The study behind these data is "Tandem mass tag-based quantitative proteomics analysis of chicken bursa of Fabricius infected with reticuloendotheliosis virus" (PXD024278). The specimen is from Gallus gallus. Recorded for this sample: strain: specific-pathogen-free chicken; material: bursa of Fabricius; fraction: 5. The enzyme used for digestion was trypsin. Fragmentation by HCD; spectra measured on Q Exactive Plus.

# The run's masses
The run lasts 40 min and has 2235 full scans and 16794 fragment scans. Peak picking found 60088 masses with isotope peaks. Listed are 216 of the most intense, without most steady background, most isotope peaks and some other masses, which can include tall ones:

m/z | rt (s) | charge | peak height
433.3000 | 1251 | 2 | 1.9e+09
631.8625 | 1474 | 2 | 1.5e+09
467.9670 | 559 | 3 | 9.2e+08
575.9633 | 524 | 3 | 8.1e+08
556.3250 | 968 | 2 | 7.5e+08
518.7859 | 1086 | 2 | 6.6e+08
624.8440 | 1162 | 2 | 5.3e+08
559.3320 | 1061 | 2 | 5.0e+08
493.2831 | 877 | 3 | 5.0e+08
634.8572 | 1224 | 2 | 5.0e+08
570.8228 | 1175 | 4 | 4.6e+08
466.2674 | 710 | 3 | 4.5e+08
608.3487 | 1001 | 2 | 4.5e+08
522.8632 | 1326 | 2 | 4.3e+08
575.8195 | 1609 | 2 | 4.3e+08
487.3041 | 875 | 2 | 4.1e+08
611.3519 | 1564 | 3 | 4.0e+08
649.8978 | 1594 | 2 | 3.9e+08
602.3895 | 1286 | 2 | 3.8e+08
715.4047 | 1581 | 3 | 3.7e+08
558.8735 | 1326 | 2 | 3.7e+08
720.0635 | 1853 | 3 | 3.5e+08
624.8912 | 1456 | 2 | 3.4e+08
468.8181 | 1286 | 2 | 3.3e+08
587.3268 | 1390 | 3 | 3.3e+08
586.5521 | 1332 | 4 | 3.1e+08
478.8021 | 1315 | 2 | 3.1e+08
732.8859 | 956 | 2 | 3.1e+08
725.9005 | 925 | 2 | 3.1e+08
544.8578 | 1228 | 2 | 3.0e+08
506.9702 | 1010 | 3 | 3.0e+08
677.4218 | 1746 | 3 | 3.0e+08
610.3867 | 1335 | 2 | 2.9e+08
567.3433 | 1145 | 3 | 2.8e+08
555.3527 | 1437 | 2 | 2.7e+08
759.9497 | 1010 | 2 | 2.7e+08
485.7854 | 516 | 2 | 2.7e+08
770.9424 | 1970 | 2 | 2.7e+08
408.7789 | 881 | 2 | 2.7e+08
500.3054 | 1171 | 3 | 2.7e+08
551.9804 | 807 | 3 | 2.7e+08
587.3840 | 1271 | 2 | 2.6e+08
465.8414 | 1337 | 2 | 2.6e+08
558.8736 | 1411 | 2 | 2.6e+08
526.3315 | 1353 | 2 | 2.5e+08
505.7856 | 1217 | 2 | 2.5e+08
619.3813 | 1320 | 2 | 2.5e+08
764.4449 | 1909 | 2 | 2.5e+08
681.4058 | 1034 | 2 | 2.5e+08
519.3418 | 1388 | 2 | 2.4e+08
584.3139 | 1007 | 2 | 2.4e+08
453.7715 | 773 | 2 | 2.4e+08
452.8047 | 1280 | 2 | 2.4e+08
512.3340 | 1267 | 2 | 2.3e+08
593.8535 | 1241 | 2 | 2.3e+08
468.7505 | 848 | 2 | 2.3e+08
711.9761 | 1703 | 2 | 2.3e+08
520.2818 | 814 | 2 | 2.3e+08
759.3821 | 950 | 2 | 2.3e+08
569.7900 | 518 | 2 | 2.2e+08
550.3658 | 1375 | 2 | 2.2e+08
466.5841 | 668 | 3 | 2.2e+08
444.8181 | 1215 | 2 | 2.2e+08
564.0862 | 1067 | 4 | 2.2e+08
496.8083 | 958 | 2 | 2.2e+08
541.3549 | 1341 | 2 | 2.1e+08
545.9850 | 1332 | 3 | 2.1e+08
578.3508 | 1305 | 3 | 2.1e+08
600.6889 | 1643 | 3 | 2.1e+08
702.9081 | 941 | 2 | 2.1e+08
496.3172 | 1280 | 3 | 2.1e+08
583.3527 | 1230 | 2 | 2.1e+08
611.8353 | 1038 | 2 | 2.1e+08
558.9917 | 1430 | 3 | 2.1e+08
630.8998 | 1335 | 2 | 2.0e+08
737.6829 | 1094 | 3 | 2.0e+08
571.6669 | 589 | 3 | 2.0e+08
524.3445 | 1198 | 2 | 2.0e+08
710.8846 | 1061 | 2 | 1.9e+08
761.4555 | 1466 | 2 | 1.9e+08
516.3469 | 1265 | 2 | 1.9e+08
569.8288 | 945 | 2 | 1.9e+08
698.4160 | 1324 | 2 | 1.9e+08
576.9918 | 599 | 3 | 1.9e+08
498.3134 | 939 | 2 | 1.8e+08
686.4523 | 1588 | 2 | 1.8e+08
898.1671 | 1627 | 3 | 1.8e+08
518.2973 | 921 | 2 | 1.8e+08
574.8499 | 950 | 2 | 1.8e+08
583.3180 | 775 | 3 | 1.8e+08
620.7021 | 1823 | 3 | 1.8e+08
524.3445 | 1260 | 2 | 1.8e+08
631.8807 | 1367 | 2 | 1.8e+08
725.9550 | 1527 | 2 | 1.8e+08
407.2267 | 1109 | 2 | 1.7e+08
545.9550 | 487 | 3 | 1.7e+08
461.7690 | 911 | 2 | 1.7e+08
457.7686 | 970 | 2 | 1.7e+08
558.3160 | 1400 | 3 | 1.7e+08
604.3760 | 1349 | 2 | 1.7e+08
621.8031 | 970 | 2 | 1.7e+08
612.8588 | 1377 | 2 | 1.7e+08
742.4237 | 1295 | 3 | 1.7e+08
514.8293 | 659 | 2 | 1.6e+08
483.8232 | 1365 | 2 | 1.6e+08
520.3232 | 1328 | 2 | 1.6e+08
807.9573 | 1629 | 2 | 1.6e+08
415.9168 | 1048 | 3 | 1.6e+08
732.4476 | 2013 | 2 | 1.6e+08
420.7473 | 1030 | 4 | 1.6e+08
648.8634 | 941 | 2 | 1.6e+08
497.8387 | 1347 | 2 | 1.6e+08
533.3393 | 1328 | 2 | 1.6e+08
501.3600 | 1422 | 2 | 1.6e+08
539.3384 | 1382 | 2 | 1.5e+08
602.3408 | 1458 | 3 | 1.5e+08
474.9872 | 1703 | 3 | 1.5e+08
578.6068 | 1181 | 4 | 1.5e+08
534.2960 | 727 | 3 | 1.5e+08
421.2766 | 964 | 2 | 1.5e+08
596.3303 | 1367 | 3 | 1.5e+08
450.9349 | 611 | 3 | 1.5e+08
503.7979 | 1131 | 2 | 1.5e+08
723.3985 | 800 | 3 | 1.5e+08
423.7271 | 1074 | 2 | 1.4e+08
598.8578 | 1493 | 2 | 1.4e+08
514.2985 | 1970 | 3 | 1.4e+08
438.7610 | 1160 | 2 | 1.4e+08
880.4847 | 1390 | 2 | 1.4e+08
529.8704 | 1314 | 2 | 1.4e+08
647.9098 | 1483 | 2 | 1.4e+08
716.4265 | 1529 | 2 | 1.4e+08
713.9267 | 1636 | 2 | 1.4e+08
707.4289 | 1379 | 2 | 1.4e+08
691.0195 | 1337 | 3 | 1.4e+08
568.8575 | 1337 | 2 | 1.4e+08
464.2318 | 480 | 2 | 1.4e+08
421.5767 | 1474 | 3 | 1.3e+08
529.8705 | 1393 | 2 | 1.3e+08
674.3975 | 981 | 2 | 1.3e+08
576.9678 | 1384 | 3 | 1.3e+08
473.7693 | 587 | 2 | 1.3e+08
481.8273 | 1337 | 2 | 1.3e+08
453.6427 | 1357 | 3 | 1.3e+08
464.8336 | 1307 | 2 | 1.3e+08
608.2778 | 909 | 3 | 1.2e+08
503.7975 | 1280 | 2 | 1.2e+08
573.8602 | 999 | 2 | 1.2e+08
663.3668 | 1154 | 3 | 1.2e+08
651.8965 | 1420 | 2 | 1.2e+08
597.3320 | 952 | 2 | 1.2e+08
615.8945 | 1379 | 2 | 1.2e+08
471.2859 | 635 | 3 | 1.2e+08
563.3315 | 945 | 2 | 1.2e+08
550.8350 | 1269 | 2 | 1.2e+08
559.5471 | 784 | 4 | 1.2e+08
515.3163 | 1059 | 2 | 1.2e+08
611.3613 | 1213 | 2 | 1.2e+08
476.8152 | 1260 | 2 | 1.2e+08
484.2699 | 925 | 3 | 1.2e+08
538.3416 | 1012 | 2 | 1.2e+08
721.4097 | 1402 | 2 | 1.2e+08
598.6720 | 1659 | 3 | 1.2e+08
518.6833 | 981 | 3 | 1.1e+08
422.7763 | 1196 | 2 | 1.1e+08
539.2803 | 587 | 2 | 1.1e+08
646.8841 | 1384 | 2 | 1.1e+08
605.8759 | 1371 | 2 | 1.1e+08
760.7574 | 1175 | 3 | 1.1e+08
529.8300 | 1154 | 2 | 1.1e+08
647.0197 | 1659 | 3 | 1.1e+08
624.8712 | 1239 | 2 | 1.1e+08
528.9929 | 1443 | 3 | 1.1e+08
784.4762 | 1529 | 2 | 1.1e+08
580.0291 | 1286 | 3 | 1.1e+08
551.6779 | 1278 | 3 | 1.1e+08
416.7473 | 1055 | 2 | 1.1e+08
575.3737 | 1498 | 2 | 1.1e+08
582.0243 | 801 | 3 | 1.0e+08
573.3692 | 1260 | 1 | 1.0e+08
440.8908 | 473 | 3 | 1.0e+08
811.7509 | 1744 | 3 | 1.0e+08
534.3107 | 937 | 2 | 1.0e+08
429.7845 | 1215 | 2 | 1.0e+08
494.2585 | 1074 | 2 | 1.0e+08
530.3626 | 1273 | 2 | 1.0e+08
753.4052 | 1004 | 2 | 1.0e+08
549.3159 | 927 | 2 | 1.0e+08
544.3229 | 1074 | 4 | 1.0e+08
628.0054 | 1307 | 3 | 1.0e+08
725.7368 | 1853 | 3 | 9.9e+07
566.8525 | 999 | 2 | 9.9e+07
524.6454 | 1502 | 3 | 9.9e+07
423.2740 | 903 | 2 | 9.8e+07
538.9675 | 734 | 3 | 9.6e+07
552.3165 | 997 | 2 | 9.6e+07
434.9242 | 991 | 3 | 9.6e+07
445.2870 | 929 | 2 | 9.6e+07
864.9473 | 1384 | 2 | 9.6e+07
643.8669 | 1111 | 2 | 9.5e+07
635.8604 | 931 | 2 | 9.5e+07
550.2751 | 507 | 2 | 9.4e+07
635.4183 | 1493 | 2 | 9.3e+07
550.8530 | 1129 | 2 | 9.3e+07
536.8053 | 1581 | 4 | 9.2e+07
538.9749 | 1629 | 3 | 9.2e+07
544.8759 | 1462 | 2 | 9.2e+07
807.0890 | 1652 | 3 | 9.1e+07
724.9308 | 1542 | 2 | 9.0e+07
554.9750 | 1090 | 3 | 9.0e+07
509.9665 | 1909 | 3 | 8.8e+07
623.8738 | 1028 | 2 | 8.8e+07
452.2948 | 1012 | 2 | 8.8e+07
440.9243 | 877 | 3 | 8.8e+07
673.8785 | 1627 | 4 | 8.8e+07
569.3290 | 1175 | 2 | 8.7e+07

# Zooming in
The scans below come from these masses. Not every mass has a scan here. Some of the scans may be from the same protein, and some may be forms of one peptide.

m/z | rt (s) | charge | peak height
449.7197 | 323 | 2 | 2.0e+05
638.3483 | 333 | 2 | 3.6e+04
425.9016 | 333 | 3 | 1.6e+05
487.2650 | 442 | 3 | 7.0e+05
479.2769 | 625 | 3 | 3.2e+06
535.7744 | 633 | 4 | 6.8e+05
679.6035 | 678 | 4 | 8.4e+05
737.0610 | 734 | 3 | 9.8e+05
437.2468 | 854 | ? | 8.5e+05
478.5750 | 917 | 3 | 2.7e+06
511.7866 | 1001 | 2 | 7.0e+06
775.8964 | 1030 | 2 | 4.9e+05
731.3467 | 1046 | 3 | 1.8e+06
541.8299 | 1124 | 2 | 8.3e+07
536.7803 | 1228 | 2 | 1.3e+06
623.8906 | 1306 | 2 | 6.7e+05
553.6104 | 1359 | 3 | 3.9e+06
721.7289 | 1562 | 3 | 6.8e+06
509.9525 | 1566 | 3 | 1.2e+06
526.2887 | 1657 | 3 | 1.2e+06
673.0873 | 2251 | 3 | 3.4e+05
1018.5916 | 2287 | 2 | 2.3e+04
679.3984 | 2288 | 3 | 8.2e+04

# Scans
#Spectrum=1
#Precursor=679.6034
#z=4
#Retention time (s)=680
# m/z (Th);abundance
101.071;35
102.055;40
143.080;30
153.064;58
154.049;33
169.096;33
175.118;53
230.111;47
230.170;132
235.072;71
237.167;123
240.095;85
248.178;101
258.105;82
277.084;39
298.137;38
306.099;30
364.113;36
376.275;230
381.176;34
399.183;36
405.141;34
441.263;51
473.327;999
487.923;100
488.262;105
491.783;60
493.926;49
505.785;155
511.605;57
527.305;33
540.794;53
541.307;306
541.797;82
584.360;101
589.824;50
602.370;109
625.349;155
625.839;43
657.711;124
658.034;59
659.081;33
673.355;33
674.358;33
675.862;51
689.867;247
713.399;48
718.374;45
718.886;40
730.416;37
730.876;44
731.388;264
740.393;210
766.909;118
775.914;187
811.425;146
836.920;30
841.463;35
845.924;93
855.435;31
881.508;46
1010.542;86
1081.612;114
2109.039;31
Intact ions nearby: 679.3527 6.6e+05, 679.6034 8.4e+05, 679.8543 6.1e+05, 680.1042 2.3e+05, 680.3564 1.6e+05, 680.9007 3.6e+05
Explained peaks: nothing assigned
Sequence: unidentified

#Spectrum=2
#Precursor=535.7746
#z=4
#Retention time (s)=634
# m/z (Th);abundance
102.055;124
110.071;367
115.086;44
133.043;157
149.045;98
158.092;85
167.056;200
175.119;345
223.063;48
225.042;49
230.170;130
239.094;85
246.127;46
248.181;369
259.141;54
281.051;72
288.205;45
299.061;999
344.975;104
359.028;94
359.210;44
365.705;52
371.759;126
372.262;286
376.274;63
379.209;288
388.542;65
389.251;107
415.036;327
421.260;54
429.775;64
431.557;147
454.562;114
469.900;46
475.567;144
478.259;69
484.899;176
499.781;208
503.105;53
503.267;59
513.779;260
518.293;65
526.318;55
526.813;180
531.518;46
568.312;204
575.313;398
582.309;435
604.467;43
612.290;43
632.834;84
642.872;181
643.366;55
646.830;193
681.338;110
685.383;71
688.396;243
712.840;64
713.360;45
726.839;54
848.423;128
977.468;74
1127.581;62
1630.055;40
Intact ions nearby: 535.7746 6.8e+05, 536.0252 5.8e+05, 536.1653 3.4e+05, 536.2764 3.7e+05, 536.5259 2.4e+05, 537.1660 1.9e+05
Explained peaks: 175.119 = y(1)+ +R, 288.205 = y(2)+ +L, 389.251 = y(3)+ +T, 518.293 = y(4)+ +E, 575.313 = y(5)+ +G, 688.396 = y(6)+ +L, 848.423 = y(7)+ +C[+57.0215], 977.468 = y(8)+ +E, 359.210 = b(1)+ +[+229.1629]-E, 365.705 = b(4)++ +SQR, 478.259 = b(6)++ +PQ, 513.779 = b(7)++ +A, 582.309 = b(8)++ +H, 388.542 = b(8)+++, 646.830 = b(9)++ +E, 431.557 = b(9)+++, 726.839 = b(10)++ +C[+57.0215], 484.899 = b(10)+++, 158.092 = y(1)-NH3+, 531.518 = prec-NH3++++, 102.055 = immonium E, 110.071 = immonium H, 133.043 = immonium C(cam), 230.170 = cleaved tag
Sequence: [+229.1629]-ESQRPQAHEC[+57.0215]LGETLR
Assignment confidence: confident

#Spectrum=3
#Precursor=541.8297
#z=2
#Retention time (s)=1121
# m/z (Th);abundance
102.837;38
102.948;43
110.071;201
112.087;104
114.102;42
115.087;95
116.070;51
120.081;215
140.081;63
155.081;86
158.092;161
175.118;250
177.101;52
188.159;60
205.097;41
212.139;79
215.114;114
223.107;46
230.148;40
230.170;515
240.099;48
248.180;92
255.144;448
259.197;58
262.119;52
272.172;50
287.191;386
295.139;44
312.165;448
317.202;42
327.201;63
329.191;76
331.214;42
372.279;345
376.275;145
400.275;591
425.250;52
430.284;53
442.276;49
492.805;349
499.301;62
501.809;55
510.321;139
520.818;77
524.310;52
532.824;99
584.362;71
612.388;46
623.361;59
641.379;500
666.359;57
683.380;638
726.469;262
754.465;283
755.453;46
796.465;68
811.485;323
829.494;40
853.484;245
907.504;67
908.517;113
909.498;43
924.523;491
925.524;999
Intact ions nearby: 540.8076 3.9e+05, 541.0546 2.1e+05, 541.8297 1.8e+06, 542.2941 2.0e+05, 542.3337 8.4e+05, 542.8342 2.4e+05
Explained peaks: 175.118 = y(1)+ +R, 272.172 = y(2)+ +P, 329.191 = y(3)+ +G, 442.276 = y(4)+ +L, 499.301 = y(5)+ +G, 683.380 = y(7)+ +PS, 796.465 = y(8)+ +L, 287.191 = b(1)+ +[+229.1629]-G, 400.275 = b(2)+ +L, 584.362 = b(4)+ +PS, 641.379 = b(5)+ +G, 754.465 = b(6)+ +L, 811.485 = b(7)+ +G, 158.092 = y(1)-NH3+, 255.144 = y(2)-NH3+, 312.165 = y(3)-NH3+, 425.250 = y(4)-NH3+, 666.359 = y(7)-NH3+, 259.197 = a(1)+, 372.279 = a(2)+, 726.469 = a(6)+, 532.824 = prec-H2O++, 155.081 = internal GP, 112.087 = immonium R-NH3, 230.170 = cleaved tag
Sequence: [+229.1629]-GLPSGLGPR
Assignment confidence: confident

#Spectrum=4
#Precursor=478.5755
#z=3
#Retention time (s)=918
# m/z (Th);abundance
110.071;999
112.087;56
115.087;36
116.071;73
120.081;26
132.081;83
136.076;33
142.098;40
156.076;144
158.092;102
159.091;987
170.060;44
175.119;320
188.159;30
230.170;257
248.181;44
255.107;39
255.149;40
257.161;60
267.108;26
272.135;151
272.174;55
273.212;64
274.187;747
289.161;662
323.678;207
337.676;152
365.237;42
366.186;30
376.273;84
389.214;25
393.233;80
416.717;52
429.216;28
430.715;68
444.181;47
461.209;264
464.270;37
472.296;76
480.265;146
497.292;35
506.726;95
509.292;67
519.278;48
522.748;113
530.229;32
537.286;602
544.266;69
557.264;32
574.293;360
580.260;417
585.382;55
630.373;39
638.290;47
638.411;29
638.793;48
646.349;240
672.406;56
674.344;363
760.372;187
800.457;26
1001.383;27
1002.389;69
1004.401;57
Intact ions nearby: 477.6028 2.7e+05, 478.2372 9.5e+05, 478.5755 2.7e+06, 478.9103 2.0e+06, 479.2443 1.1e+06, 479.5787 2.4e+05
Explained peaks: 175.119 = y(1)+ +R, 289.161 = y(2)+ +N, 461.209 = y(4)+ +GD, 574.293 = y(5)+ +L, 760.372 = y(6)+ +W, 393.233 = b(1)+ +[+229.1629]-Y, 480.265 = b(2)+ +S, 537.286 = b(3)+ +G, 674.344 = b(4)+ +H, 337.676 = b(4)++, 430.715 = b(5)++ +W, 158.092 = y(1)-NH3+, 272.135 = y(2)-NH3+, 444.181 = y(4)-NH3+, 557.264 = y(5)-NH3+, 519.278 = b(3)-H2O+, 365.237 = a(1)+, 509.292 = a(3)+, 646.349 = a(4)+, 110.071 = immonium H, 112.087 = immonium R-NH3, 136.076 = immonium Y, 159.091 = immonium W, 230.170 = cleaved tag
Sequence: [+229.1629]-YSGHWLGDNR
Assignment confidence: confident

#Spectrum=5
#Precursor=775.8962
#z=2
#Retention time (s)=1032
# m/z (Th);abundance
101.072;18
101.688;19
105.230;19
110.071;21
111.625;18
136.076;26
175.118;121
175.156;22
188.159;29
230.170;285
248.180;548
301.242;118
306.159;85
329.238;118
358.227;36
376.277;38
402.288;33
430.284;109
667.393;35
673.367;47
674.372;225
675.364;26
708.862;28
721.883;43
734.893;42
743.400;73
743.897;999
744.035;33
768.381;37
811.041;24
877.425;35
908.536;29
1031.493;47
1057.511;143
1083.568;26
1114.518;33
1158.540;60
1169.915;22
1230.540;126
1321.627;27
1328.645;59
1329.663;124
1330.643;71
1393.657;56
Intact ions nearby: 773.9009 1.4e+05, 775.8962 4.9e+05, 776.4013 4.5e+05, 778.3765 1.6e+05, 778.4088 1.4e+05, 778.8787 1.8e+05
Explained peaks: 175.118 = y(1)+ +R, 306.159 = y(2)+ +M, 877.425 = y(8)+, 329.238 = b(1)+ +[+229.1629]-V, 430.284 = b(2)+ +T, 674.372 = b(4)+ +PM[+15.9949], 1057.511 = y(10)-CH4SO+, 667.393 = b(5)-CH4SO+, 908.536 = b(7)-CH4SO+, 301.242 = a(1)+, 402.288 = a(2)+, 743.897 = prec-CH4SO++, 101.072 = immonium Q, 230.170 = cleaved tag
Sequence: [+229.1629]-VTPM[+15.9949]GLQSGEMR
Assignment confidence: fairly confident

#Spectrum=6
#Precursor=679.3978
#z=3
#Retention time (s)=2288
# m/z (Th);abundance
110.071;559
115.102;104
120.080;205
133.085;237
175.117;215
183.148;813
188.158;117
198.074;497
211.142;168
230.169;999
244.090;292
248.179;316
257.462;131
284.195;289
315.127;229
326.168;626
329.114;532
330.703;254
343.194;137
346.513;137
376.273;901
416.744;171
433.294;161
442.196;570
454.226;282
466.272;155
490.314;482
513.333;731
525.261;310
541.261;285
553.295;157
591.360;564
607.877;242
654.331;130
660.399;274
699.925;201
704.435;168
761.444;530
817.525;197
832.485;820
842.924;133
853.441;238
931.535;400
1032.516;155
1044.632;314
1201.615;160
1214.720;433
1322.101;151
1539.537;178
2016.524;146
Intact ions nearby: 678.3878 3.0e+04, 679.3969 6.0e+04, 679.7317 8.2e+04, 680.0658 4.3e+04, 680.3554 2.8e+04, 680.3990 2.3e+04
Explained peaks: 376.273 = y(1)+ +K[+229.1629], 513.333 = y(2)+ +H, 660.399 = y(3)+ +F, 330.703 = y(3)++, 761.444 = y(4)+ +T, 832.485 = y(5)+ +A, 416.744 = y(5)++, 466.272 = y(6)++ +V, 1044.632 = y(7)+ +L, 607.877 = y(9)++ +GL, 699.925 = y(11)++ +AI, 284.195 = internal IGL, 315.127 = internal DQA, 326.168 = internal PLD, 454.226 = internal PLDQ, 525.261 = internal PLDQA, 110.071 = immonium H, 120.080 = immonium F, 230.169 = cleaved tag
Sequence: [+42.0106]-AAPLDQAIGLLVATFHK[+229.1629]
Assignment confidence: confident

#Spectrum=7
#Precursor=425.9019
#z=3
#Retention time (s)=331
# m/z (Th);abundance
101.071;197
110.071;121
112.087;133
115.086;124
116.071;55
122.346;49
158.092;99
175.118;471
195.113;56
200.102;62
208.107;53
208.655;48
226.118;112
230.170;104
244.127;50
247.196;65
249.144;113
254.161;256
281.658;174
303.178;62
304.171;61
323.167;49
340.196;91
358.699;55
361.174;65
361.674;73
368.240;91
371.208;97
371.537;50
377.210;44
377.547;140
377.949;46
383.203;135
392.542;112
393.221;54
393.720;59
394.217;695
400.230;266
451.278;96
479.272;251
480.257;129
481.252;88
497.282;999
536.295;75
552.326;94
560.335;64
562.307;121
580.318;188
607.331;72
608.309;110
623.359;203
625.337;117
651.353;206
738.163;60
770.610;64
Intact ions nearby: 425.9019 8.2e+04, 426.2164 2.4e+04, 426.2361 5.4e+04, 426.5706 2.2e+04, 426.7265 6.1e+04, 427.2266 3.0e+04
Explained peaks: 175.118 = y(1)+ +R, 303.178 = y(2)+ +Q, 400.230 = y(3)+ +P, 497.282 = y(4)+ +P, 249.144 = y(4)++, 625.337 = y(5)+ +Q, 254.161 = b(2)+ +RP, 479.272 = b(4)+ +PQ, 580.318 = b(5)+ +T, 651.353 = b(6)+ +A, 158.092 = y(1)-NH3+, 383.203 = y(3)-NH3+, 480.257 = y(4)-NH3+, 608.309 = y(5)-NH3+, 562.307 = b(5)-H2O+, 281.658 = b(5)-H2O++, 451.278 = a(4)+, 552.326 = a(5)+, 623.359 = a(6)+, 195.113 = internal PP, 200.102 = internal AQ, 226.118 = internal PQ, 101.071 = immonium Q, 112.087 = immonium R-NH3
Sequence: RPPQTAQPPQR
Assignment confidence: confident

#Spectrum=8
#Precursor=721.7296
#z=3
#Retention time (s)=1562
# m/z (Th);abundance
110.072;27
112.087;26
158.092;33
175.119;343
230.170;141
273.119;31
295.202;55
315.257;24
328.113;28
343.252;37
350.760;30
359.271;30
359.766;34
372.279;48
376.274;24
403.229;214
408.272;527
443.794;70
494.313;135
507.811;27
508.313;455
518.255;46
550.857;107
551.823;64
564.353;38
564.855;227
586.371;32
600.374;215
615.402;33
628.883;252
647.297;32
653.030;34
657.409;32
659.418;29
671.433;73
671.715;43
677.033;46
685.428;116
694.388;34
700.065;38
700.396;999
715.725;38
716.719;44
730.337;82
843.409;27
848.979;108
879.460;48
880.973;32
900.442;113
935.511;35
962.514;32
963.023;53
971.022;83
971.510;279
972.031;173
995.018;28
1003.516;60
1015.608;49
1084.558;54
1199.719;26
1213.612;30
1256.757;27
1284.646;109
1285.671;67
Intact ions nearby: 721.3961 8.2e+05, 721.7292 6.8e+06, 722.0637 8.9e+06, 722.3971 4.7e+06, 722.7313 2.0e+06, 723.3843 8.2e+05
Explained peaks: 175.119 = y(1)+ +R, 403.229 = y(3)+ +LD, 518.255 = y(4)+ +D, 647.297 = y(5)+ +E, 343.252 = b(1)+ +[+229.1629]-L, 350.760 = b(2)++ +K[+229.1629], 408.272 = b(3)++ +D, 443.794 = b(4)++ +A, 1015.608 = b(5)+ +E, 508.313 = b(5)++, 564.855 = b(6)++ +I, 1199.719 = b(7)+ +A, 600.374 = b(7)++, 1256.757 = b(8)+ +G, 628.883 = b(8)++, 685.428 = b(9)++ +L, 880.973 = b(12)++ +M[+15.9949]ED, 995.018 = b(14)++ +LD, 158.092 = y(1)-NH3+, 273.119 = y(2)-NH3+, 730.337 = y(6)-CH4SO+, 900.442 = y(8)-CH4SO+, 1084.558 = y(10)-CH4SO+, 1284.646 = y(12)-CH4SO+, 315.257 = a(1)+, 700.396 = prec-CH4SO+++, 715.725 = prec-H2O+++, 112.087 = immonium R-NH3, 230.170 = cleaved tag
Sequence: [+229.1629]-LK[+229.1629]DAEIAGLM[+15.9949]EDLDR
Assignment confidence: confident

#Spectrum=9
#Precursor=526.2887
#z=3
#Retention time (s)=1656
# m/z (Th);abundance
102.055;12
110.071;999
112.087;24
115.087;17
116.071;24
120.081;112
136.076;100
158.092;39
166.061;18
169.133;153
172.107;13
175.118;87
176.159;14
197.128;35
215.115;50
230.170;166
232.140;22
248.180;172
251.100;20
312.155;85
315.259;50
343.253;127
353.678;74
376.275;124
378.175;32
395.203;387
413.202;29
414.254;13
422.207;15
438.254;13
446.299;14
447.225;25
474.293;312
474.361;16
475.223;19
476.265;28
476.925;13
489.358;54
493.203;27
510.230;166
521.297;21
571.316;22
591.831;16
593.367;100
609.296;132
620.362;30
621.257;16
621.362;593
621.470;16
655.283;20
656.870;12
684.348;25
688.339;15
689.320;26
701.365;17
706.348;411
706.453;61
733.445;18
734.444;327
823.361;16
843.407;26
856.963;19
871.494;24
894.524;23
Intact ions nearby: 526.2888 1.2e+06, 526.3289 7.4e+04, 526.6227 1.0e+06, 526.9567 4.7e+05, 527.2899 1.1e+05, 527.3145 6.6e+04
Explained peaks: 175.118 = y(1)+ +R, 232.140 = y(2)+ +G, 395.203 = y(3)+ +Y, 510.230 = y(4)+ +D, 609.296 = y(5)+ +V, 706.348 = y(6)+ +P, 353.678 = y(6)++, 843.407 = y(7)+ +H, 422.207 = y(7)++, 343.253 = b(1)+ +[+229.1629]-L, 474.293 = b(2)+ +M, 621.362 = b(3)+ +F, 734.444 = b(4)+ +L, 591.831 = b(8)++, 158.092 = y(1)-NH3+, 215.115 = y(2)-NH3+, 378.175 = y(3)-NH3+, 493.203 = y(4)-NH3+, 688.339 = y(6)-H2O+, 689.320 = y(6)-NH3+, 413.202 = y(7)-H2O++, 315.259 = a(1)+, 446.299 = a(2)+, 593.367 = a(3)+, 706.453 = a(4)+, 169.133 = internal PV-CO, 197.128 = internal PV, 312.155 = internal PVD, 110.071 = immonium H, 112.087 = immonium R-NH3, 120.081 = immonium F, 136.076 = immonium Y, 230.170 = cleaved tag
Sequence: [+229.1629]-LMFLHPVDYGR
Assignment confidence: confident

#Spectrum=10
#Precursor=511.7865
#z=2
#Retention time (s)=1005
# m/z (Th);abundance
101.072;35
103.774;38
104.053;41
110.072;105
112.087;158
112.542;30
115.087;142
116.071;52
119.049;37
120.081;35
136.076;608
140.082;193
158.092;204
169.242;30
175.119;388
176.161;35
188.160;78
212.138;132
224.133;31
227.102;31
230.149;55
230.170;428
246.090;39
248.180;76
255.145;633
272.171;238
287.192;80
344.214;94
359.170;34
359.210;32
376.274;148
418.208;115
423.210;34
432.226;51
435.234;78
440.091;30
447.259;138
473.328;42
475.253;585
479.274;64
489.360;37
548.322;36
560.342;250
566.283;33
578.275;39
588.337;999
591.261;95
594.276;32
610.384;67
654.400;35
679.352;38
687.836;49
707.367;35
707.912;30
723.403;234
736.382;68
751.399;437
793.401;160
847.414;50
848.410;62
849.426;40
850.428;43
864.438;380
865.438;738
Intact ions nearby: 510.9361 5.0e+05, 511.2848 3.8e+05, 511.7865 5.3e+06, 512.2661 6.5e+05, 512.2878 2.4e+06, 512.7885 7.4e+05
Explained peaks: 175.119 = y(1)+ +R, 272.171 = y(2)+ +P, 435.234 = y(3)+ +Y, 548.322 = y(4)+ +L, 679.352 = y(5)+ +M, 736.382 = y(6)+ +G, 287.192 = b(1)+ +[+229.1629]-G, 344.214 = b(2)+ +G, 475.253 = b(3)+ +M, 588.337 = b(4)+ +L, 751.399 = b(5)+ +Y, 158.092 = y(1)-NH3+, 255.145 = y(2)-NH3+, 418.208 = y(3)-NH3+, 447.259 = a(3)+, 560.342 = a(4)+, 723.403 = a(5)+, 104.053 = immonium M, 112.087 = immonium R-NH3, 136.076 = immonium Y, 230.170 = cleaved tag
Sequence: [+229.1629]-GGMLYPR
Assignment confidence: confident

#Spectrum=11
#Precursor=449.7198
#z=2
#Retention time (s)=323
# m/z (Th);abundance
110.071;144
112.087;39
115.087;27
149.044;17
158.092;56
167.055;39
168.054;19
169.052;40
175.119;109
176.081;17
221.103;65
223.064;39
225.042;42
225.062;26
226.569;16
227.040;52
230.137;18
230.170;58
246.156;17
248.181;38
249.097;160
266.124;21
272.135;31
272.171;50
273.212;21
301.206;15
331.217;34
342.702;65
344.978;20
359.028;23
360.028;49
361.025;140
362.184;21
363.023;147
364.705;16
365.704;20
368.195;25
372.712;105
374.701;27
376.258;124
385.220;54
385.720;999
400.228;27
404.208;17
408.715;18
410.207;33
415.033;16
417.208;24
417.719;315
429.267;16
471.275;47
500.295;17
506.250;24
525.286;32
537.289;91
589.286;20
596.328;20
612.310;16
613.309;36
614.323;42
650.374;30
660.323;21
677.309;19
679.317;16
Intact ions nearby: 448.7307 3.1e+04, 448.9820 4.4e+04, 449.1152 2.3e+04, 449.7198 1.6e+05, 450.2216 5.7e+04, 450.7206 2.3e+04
Explained peaks: nothing assigned
Sequence: unidentified

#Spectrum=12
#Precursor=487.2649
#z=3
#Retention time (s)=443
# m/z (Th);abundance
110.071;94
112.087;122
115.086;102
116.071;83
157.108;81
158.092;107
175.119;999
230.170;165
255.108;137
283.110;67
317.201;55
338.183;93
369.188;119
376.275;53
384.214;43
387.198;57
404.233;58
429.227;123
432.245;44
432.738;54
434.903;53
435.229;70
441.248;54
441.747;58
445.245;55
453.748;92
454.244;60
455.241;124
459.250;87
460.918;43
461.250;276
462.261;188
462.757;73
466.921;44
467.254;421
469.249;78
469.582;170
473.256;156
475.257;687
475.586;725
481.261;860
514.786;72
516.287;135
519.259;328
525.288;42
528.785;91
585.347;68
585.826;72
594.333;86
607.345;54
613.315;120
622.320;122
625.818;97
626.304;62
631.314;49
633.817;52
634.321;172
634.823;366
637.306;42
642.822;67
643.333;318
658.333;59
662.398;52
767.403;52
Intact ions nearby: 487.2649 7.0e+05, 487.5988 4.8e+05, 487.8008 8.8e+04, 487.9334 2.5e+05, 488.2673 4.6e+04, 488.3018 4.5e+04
Explained peaks: 175.119 = y(1)+ +R, 387.198 = y(3)+ +PD, 528.785 = y(8)++, 317.201 = b(1)+ +[+229.1629]-S, 404.233 = b(2)+ +S, 519.259 = b(3)+ +D, 338.183 = b(4)++ +R, 459.250 = b(6)++ +LE, 585.826 = b(8)++ +RP, 643.333 = b(9)++ +D, 157.108 = y(1)-H2O+, 158.092 = y(1)-NH3+, 369.188 = y(3)-H2O+, 525.288 = y(4)-H2O+, 384.214 = y(6)-H2O++, 462.261 = y(7)-H2O++, 462.757 = y(7)-NH3++, 658.333 = b(4)-NH3+, 634.823 = b(9)-NH3++, 481.261 = prec-H2O+++, 112.087 = immonium R-NH3, 230.170 = cleaved tag
Sequence: [+229.1629]-SSDRLERPDR
Assignment confidence: confident

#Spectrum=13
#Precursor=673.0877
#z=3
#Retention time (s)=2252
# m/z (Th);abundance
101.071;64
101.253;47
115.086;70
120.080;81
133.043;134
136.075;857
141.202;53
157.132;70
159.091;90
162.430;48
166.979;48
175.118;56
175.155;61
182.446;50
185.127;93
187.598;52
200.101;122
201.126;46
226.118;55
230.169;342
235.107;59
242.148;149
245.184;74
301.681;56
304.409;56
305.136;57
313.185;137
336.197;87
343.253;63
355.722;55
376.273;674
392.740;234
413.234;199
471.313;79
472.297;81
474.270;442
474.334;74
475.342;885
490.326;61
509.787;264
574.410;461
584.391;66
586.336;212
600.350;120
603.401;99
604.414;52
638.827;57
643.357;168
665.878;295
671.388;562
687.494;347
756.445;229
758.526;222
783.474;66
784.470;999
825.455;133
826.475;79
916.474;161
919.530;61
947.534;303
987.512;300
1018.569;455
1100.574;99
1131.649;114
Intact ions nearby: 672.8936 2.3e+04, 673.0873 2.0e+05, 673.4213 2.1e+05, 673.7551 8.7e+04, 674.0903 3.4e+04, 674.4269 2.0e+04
Explained peaks: 376.273 = y(1)+ +K[+229.1629], 475.342 = y(2)+ +V, 574.410 = y(3)+ +V, 687.494 = y(4)+ +L, 758.526 = y(5)+ +A, 472.297 = b(2)+ +[+229.1629]-EL, 600.350 = b(3)+ +Q, 671.388 = b(4)+ +A, 784.470 = b(5)+ +L, 947.534 = b(6)+ +Y, 1018.569 = b(7)+ +A, 1131.649 = b(8)+ +L, 157.132 = internal AL-CO, 185.127 = internal AL, 200.101 = internal QA, 235.107 = internal YA, 242.148 = internal LQ, 313.185 = internal LQA, 101.071 = immonium Q, 136.075 = immonium Y, 230.169 = cleaved tag
Sequence: [+229.1629]-ELQALYALQALVVK[+229.1629]
Assignment confidence: confident

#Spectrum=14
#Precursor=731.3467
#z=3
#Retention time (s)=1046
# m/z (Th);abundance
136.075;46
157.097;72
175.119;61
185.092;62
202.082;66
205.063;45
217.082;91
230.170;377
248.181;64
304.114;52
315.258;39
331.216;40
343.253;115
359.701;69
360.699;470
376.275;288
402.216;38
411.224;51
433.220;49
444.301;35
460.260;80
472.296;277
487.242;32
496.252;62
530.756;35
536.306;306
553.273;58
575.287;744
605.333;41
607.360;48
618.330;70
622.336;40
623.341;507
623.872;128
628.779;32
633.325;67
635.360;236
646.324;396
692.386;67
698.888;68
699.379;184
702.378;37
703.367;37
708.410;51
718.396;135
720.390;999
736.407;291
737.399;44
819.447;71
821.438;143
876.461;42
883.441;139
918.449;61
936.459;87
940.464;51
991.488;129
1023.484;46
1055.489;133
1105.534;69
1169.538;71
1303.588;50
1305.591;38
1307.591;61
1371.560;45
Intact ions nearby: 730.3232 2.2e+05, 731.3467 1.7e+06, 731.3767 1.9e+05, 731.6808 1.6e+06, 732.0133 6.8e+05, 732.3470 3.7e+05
Explained peaks: 376.275 = y(1)+ +K[+229.1629], 536.306 = y(2)+ +C[+57.0215], 623.341 = y(3)+ +S, 720.390 = y(4)+ +P, 360.699 = y(4)++, 821.438 = y(5)+ +T, 411.224 = y(5)++, 936.459 = y(6)+ +D, 343.253 = b(1)+ +[+229.1629]-L, 472.296 = b(2)+ +E, 635.360 = b(3)+ +Y, 736.407 = b(4)+ +T, 883.441 = b(5)+ +M[+15.9949], 940.464 = b(6)+ +G, 1055.489 = b(7)+ +D, 1169.538 = b(8)+ +N, 702.378 = y(4)-H2O+, 703.367 = y(4)-NH3+, 402.216 = y(5)-H2O++, 918.449 = y(6)-H2O+, 718.396 = b(4)-H2O+, 819.447 = b(5)-CH4SO+, 876.461 = b(6)-CH4SO+, 991.488 = b(7)-CH4SO+, 1105.534 = b(8)-CH4SO+, 1307.591 = b(10)-CH4SO+, 315.258 = a(1)+, 444.301 = a(2)+, 607.360 = a(3)+, 708.410 = a(4)+, 157.097 = internal PS-CO, 185.092 = internal PS, 202.082 = internal NS, 205.063 = internal M[+15.9949]G, 217.082 = internal DT, 304.114 = internal SDT, 136.075 = immonium Y, 230.170 = cleaved tag
Sequence: [+229.1629]-LEYTM[+15.9949]GDNSDTPSC[+57.0215]K[+229.1629]
Assignment confidence: confident

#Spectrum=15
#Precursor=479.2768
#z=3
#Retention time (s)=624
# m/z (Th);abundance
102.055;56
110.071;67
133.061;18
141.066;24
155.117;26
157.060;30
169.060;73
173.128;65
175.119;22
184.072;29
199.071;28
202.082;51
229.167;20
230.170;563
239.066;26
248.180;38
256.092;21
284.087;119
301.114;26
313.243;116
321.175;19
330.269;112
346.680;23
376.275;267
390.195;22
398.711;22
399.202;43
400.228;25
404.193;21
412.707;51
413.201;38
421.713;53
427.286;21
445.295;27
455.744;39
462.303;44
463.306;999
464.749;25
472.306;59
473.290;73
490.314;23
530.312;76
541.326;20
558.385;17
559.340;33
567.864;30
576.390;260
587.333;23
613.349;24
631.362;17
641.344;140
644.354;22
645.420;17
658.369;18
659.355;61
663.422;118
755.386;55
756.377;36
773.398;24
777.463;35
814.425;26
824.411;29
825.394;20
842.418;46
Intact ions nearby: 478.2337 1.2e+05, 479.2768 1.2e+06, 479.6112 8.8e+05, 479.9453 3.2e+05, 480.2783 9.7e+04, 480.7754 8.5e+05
Explained peaks: 376.275 = y(1)+ +K[+229.1629], 463.306 = y(2)+ +S, 576.390 = y(3)+ +L, 663.422 = y(4)+ +S, 777.463 = y(5)+ +N, 567.864 = y(6)++ +K[+229.1629], 659.355 = b(4)+, 773.398 = b(5)+ +N, 445.295 = y(2)-H2O+, 558.385 = y(3)-H2O+, 169.060 = b(2)-H2O+, 284.087 = b(3)-H2O+, 641.344 = b(4)-H2O+, 321.175 = b(4)-H2O++, 755.386 = b(5)-H2O+, 756.377 = b(5)-NH3+, 842.418 = b(6)-H2O+, 421.713 = b(6)-H2O++, 102.055 = a(1)+, 631.362 = a(4)+, 184.072 = internal NS-H2O, 202.082 = internal NS, 472.306 = internal K[+229.1629]N, 473.290 = internal DK[+229.1629], 530.312 = internal GDK[+229.1629], 541.326 = internal K[+229.1629]NS-H2O, 559.340 = internal K[+229.1629]NS, 587.333 = internal DK[+229.1629]N, 644.354 = internal GDK[+229.1629]N, 230.170 = cleaved tag
Sequence: EGDK[+229.1629]NSLSK[+229.1629]
Assignment confidence: confident

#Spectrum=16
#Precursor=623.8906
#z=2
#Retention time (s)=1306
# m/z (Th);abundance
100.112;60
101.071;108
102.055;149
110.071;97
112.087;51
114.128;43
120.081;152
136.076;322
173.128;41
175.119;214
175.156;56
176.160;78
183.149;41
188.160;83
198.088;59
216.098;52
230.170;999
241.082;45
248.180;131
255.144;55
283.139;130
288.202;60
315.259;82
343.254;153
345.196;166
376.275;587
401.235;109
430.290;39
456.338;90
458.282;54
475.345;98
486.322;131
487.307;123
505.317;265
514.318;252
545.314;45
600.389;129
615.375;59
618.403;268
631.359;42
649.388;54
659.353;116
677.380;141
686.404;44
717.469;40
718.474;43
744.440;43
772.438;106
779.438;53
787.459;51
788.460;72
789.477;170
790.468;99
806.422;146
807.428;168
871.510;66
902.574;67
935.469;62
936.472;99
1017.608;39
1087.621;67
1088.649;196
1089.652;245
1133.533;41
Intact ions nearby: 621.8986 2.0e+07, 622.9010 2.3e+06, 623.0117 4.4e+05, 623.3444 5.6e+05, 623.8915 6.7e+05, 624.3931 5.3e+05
Explained peaks: 376.275 = y(1)+ +K[+229.1629], 475.345 = y(2)+ +V, 902.574 = y(6)+, 345.196 = b(1)+ +[+229.1629]-D, 458.282 = b(2)+ +I, 545.314 = b(3)+ +S, 659.353 = b(4)+ +N, 772.438 = b(5)+ +I, 871.510 = b(6)+ +V, 430.290 = a(2)+, 631.359 = a(4)+, 744.440 = a(5)+, 615.375 = prec-NH3++, 230.170 = cleaved tag
Sequence: [+229.1629]-DISNIVK[+229.1629]
Assignment confidence: fairly confident

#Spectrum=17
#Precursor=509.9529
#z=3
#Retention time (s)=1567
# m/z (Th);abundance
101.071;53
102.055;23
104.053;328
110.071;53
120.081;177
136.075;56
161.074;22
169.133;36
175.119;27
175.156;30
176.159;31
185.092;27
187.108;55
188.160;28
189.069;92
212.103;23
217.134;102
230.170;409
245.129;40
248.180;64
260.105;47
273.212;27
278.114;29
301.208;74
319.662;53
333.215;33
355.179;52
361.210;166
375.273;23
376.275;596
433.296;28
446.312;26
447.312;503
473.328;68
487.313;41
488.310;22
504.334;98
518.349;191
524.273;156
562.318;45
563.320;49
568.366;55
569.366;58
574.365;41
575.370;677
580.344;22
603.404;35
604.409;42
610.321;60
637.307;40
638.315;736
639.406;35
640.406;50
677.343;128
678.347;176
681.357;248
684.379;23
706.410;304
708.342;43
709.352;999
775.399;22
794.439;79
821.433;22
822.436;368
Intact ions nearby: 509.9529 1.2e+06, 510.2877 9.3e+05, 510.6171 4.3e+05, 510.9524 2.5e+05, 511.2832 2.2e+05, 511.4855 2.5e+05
Explained peaks: 376.275 = y(1)+ +K[+229.1629], 447.312 = y(2)+ +A, 518.349 = y(3)+ +A, 575.370 = y(4)+ +G, 706.410 = y(5)+ +M, 361.210 = b(1)+ +[+229.1629]-M, 524.273 = b(2)+ +Y, 638.315 = b(3)+ +N, 709.352 = b(4)+ +A, 822.436 = b(5)+ +L, 333.215 = a(1)+, 610.321 = a(3)+, 681.357 = a(4)+, 794.439 = a(5)+, 161.074 = internal MG-CO, 189.069 = internal MG, 260.105 = internal MGA, 278.114 = internal YN, 104.053 = immonium M, 136.075 = immonium Y, 230.170 = cleaved tag
Sequence: [+229.1629]-MYNALMGAAK[+229.1629]
Assignment confidence: confident

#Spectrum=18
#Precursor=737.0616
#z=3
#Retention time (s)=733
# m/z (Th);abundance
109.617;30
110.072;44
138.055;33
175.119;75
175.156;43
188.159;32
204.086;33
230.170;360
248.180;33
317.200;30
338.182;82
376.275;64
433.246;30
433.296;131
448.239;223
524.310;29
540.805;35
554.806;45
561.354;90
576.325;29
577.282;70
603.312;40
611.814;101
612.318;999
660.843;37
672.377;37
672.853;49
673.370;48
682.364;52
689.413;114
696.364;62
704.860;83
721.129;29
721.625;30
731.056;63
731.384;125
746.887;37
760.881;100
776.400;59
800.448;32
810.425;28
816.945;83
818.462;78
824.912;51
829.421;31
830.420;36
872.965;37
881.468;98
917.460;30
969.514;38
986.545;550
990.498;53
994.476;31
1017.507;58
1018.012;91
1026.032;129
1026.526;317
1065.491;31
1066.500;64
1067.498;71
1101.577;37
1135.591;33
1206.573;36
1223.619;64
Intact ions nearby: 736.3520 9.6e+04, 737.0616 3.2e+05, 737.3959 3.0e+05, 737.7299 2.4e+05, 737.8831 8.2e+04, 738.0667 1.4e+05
Explained peaks: 376.275 = y(1)+ +K[+229.1629], 433.296 = y(2)+ +G, 561.354 = y(3)+ +Q, 689.413 = y(4)+ +Q, 818.462 = y(5)+ +E, 986.545 = y(7)+ +PA, 1101.577 = y(8)+ +D, 816.945 = y(11)++ +SSK[+229.1629], 881.468 = y(12)++ +E, 448.239 = b(1)+ +[+229.1629]-W[+31.9898], 577.282 = b(2)+ +E, 554.806 = b(5)++ +SSK[+229.1629], 1223.619 = b(6)+ +D, 612.318 = b(6)++, 660.843 = b(7)++ +P, 696.364 = b(8)++ +A, 760.881 = b(9)++ +E, 824.912 = b(10)++ +Q, 917.460 = b(12)++ +QG, 800.448 = y(5)-H2O+, 969.514 = y(7)-NH3+, 872.965 = y(12)-NH3++, 603.312 = b(6)-H2O++, 731.056 = prec-H2O+++, 731.384 = prec-NH3+++, 230.170 = cleaved tag
Sequence: [+229.1629]-W[+31.9898]ESSK[+229.1629]DPAEQQGK[+229.1629]
Assignment confidence: fairly confident

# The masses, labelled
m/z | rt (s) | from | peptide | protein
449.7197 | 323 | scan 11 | unlabelled | -
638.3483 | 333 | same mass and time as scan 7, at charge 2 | RPPQTAQPPQR | Disintegrin and metalloproteinase domain-containing protein 10 (Q5F3N4)
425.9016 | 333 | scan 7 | RPPQTAQPPQR | Disintegrin and metalloproteinase domain-containing protein 10 (Q5F3N4)
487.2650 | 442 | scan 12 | [+229.1629]-SSDRLERPDR | EIF4G1
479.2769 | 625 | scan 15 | EGDK[+229.1629]NSLSK[+229.1629] | S100A6
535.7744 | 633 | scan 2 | [+229.1629]-ESQRPQAHEC[+57.0215]LGETLR | ARHGAP45
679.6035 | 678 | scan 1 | unlabelled | -
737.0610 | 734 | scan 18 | [+229.1629]-W[+31.9898]ESSK[+229.1629]DPAEQQGK[+229.1629] | EIF4G1
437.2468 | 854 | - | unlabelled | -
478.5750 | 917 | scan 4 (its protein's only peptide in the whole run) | [+229.1629]-YSGHWLGDNR | GAA2 (rests on one peptide)
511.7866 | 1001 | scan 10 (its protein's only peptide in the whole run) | [+229.1629]-GGMLYPR | GUSB (rests on one peptide)
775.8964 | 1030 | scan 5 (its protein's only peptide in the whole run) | [+229.1629]-VTPM[+15.9949]GLQSGEMR | MTARC1 (rests on one peptide)
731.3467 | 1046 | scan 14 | [+229.1629]-LEYTM[+15.9949]GDNSDTPSC[+57.0215]K[+229.1629] | EIF4G1
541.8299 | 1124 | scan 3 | [+229.1629]-GLPSGLGPR | EIF4G1
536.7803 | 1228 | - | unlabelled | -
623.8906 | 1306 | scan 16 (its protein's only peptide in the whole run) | [+229.1629]-DISNIVK[+229.1629] | COPS7B (rests on one peptide)
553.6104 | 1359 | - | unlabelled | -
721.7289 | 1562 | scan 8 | [+229.1629]-LK[+229.1629]DAEIAGLM[+15.9949]EDLDR | S100A6
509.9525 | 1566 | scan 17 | [+229.1629]-MYNALMGAAK[+229.1629] | ARHGAP45
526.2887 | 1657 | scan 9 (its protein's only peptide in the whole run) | [+229.1629]-LMFLHPVDYGR | SMG5 (rests on one peptide)
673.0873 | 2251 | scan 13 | [+229.1629]-ELQALYALQALVVK[+229.1629] | EIF4G1
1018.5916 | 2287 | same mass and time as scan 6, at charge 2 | [+42.0106]-AAPLDQAIGLLVATFHK[+229.1629] | S100A6
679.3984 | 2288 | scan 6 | [+42.0106]-AAPLDQAIGLLVATFHK[+229.1629] | S100A6

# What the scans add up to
- Scans 2 and 17: 2 peptides of Rho GTPase activating protein 45 (ARHGAP45, A0A8V1ABJ6). These scans cover residues 155-170 and 864-873 of its 1127 residues.
- Scans 3, 12, 13, 14 and 18: 5 peptides of Eukaryotic translation initiation factor 4 gamma 1 (EIF4G1, A0A8V0Z8Y0). These scans cover residues 742-750, 1208-1217, 1470-1484, 1569-1582 and 1611-1623 of its 1647 residues.
- Scans 6, 8 and 15: 3 peptides of Protein S100-A6 (S100A6, Q98953). These scans cover residues 2-18, 23-31 and 48-62 of its 92 residues.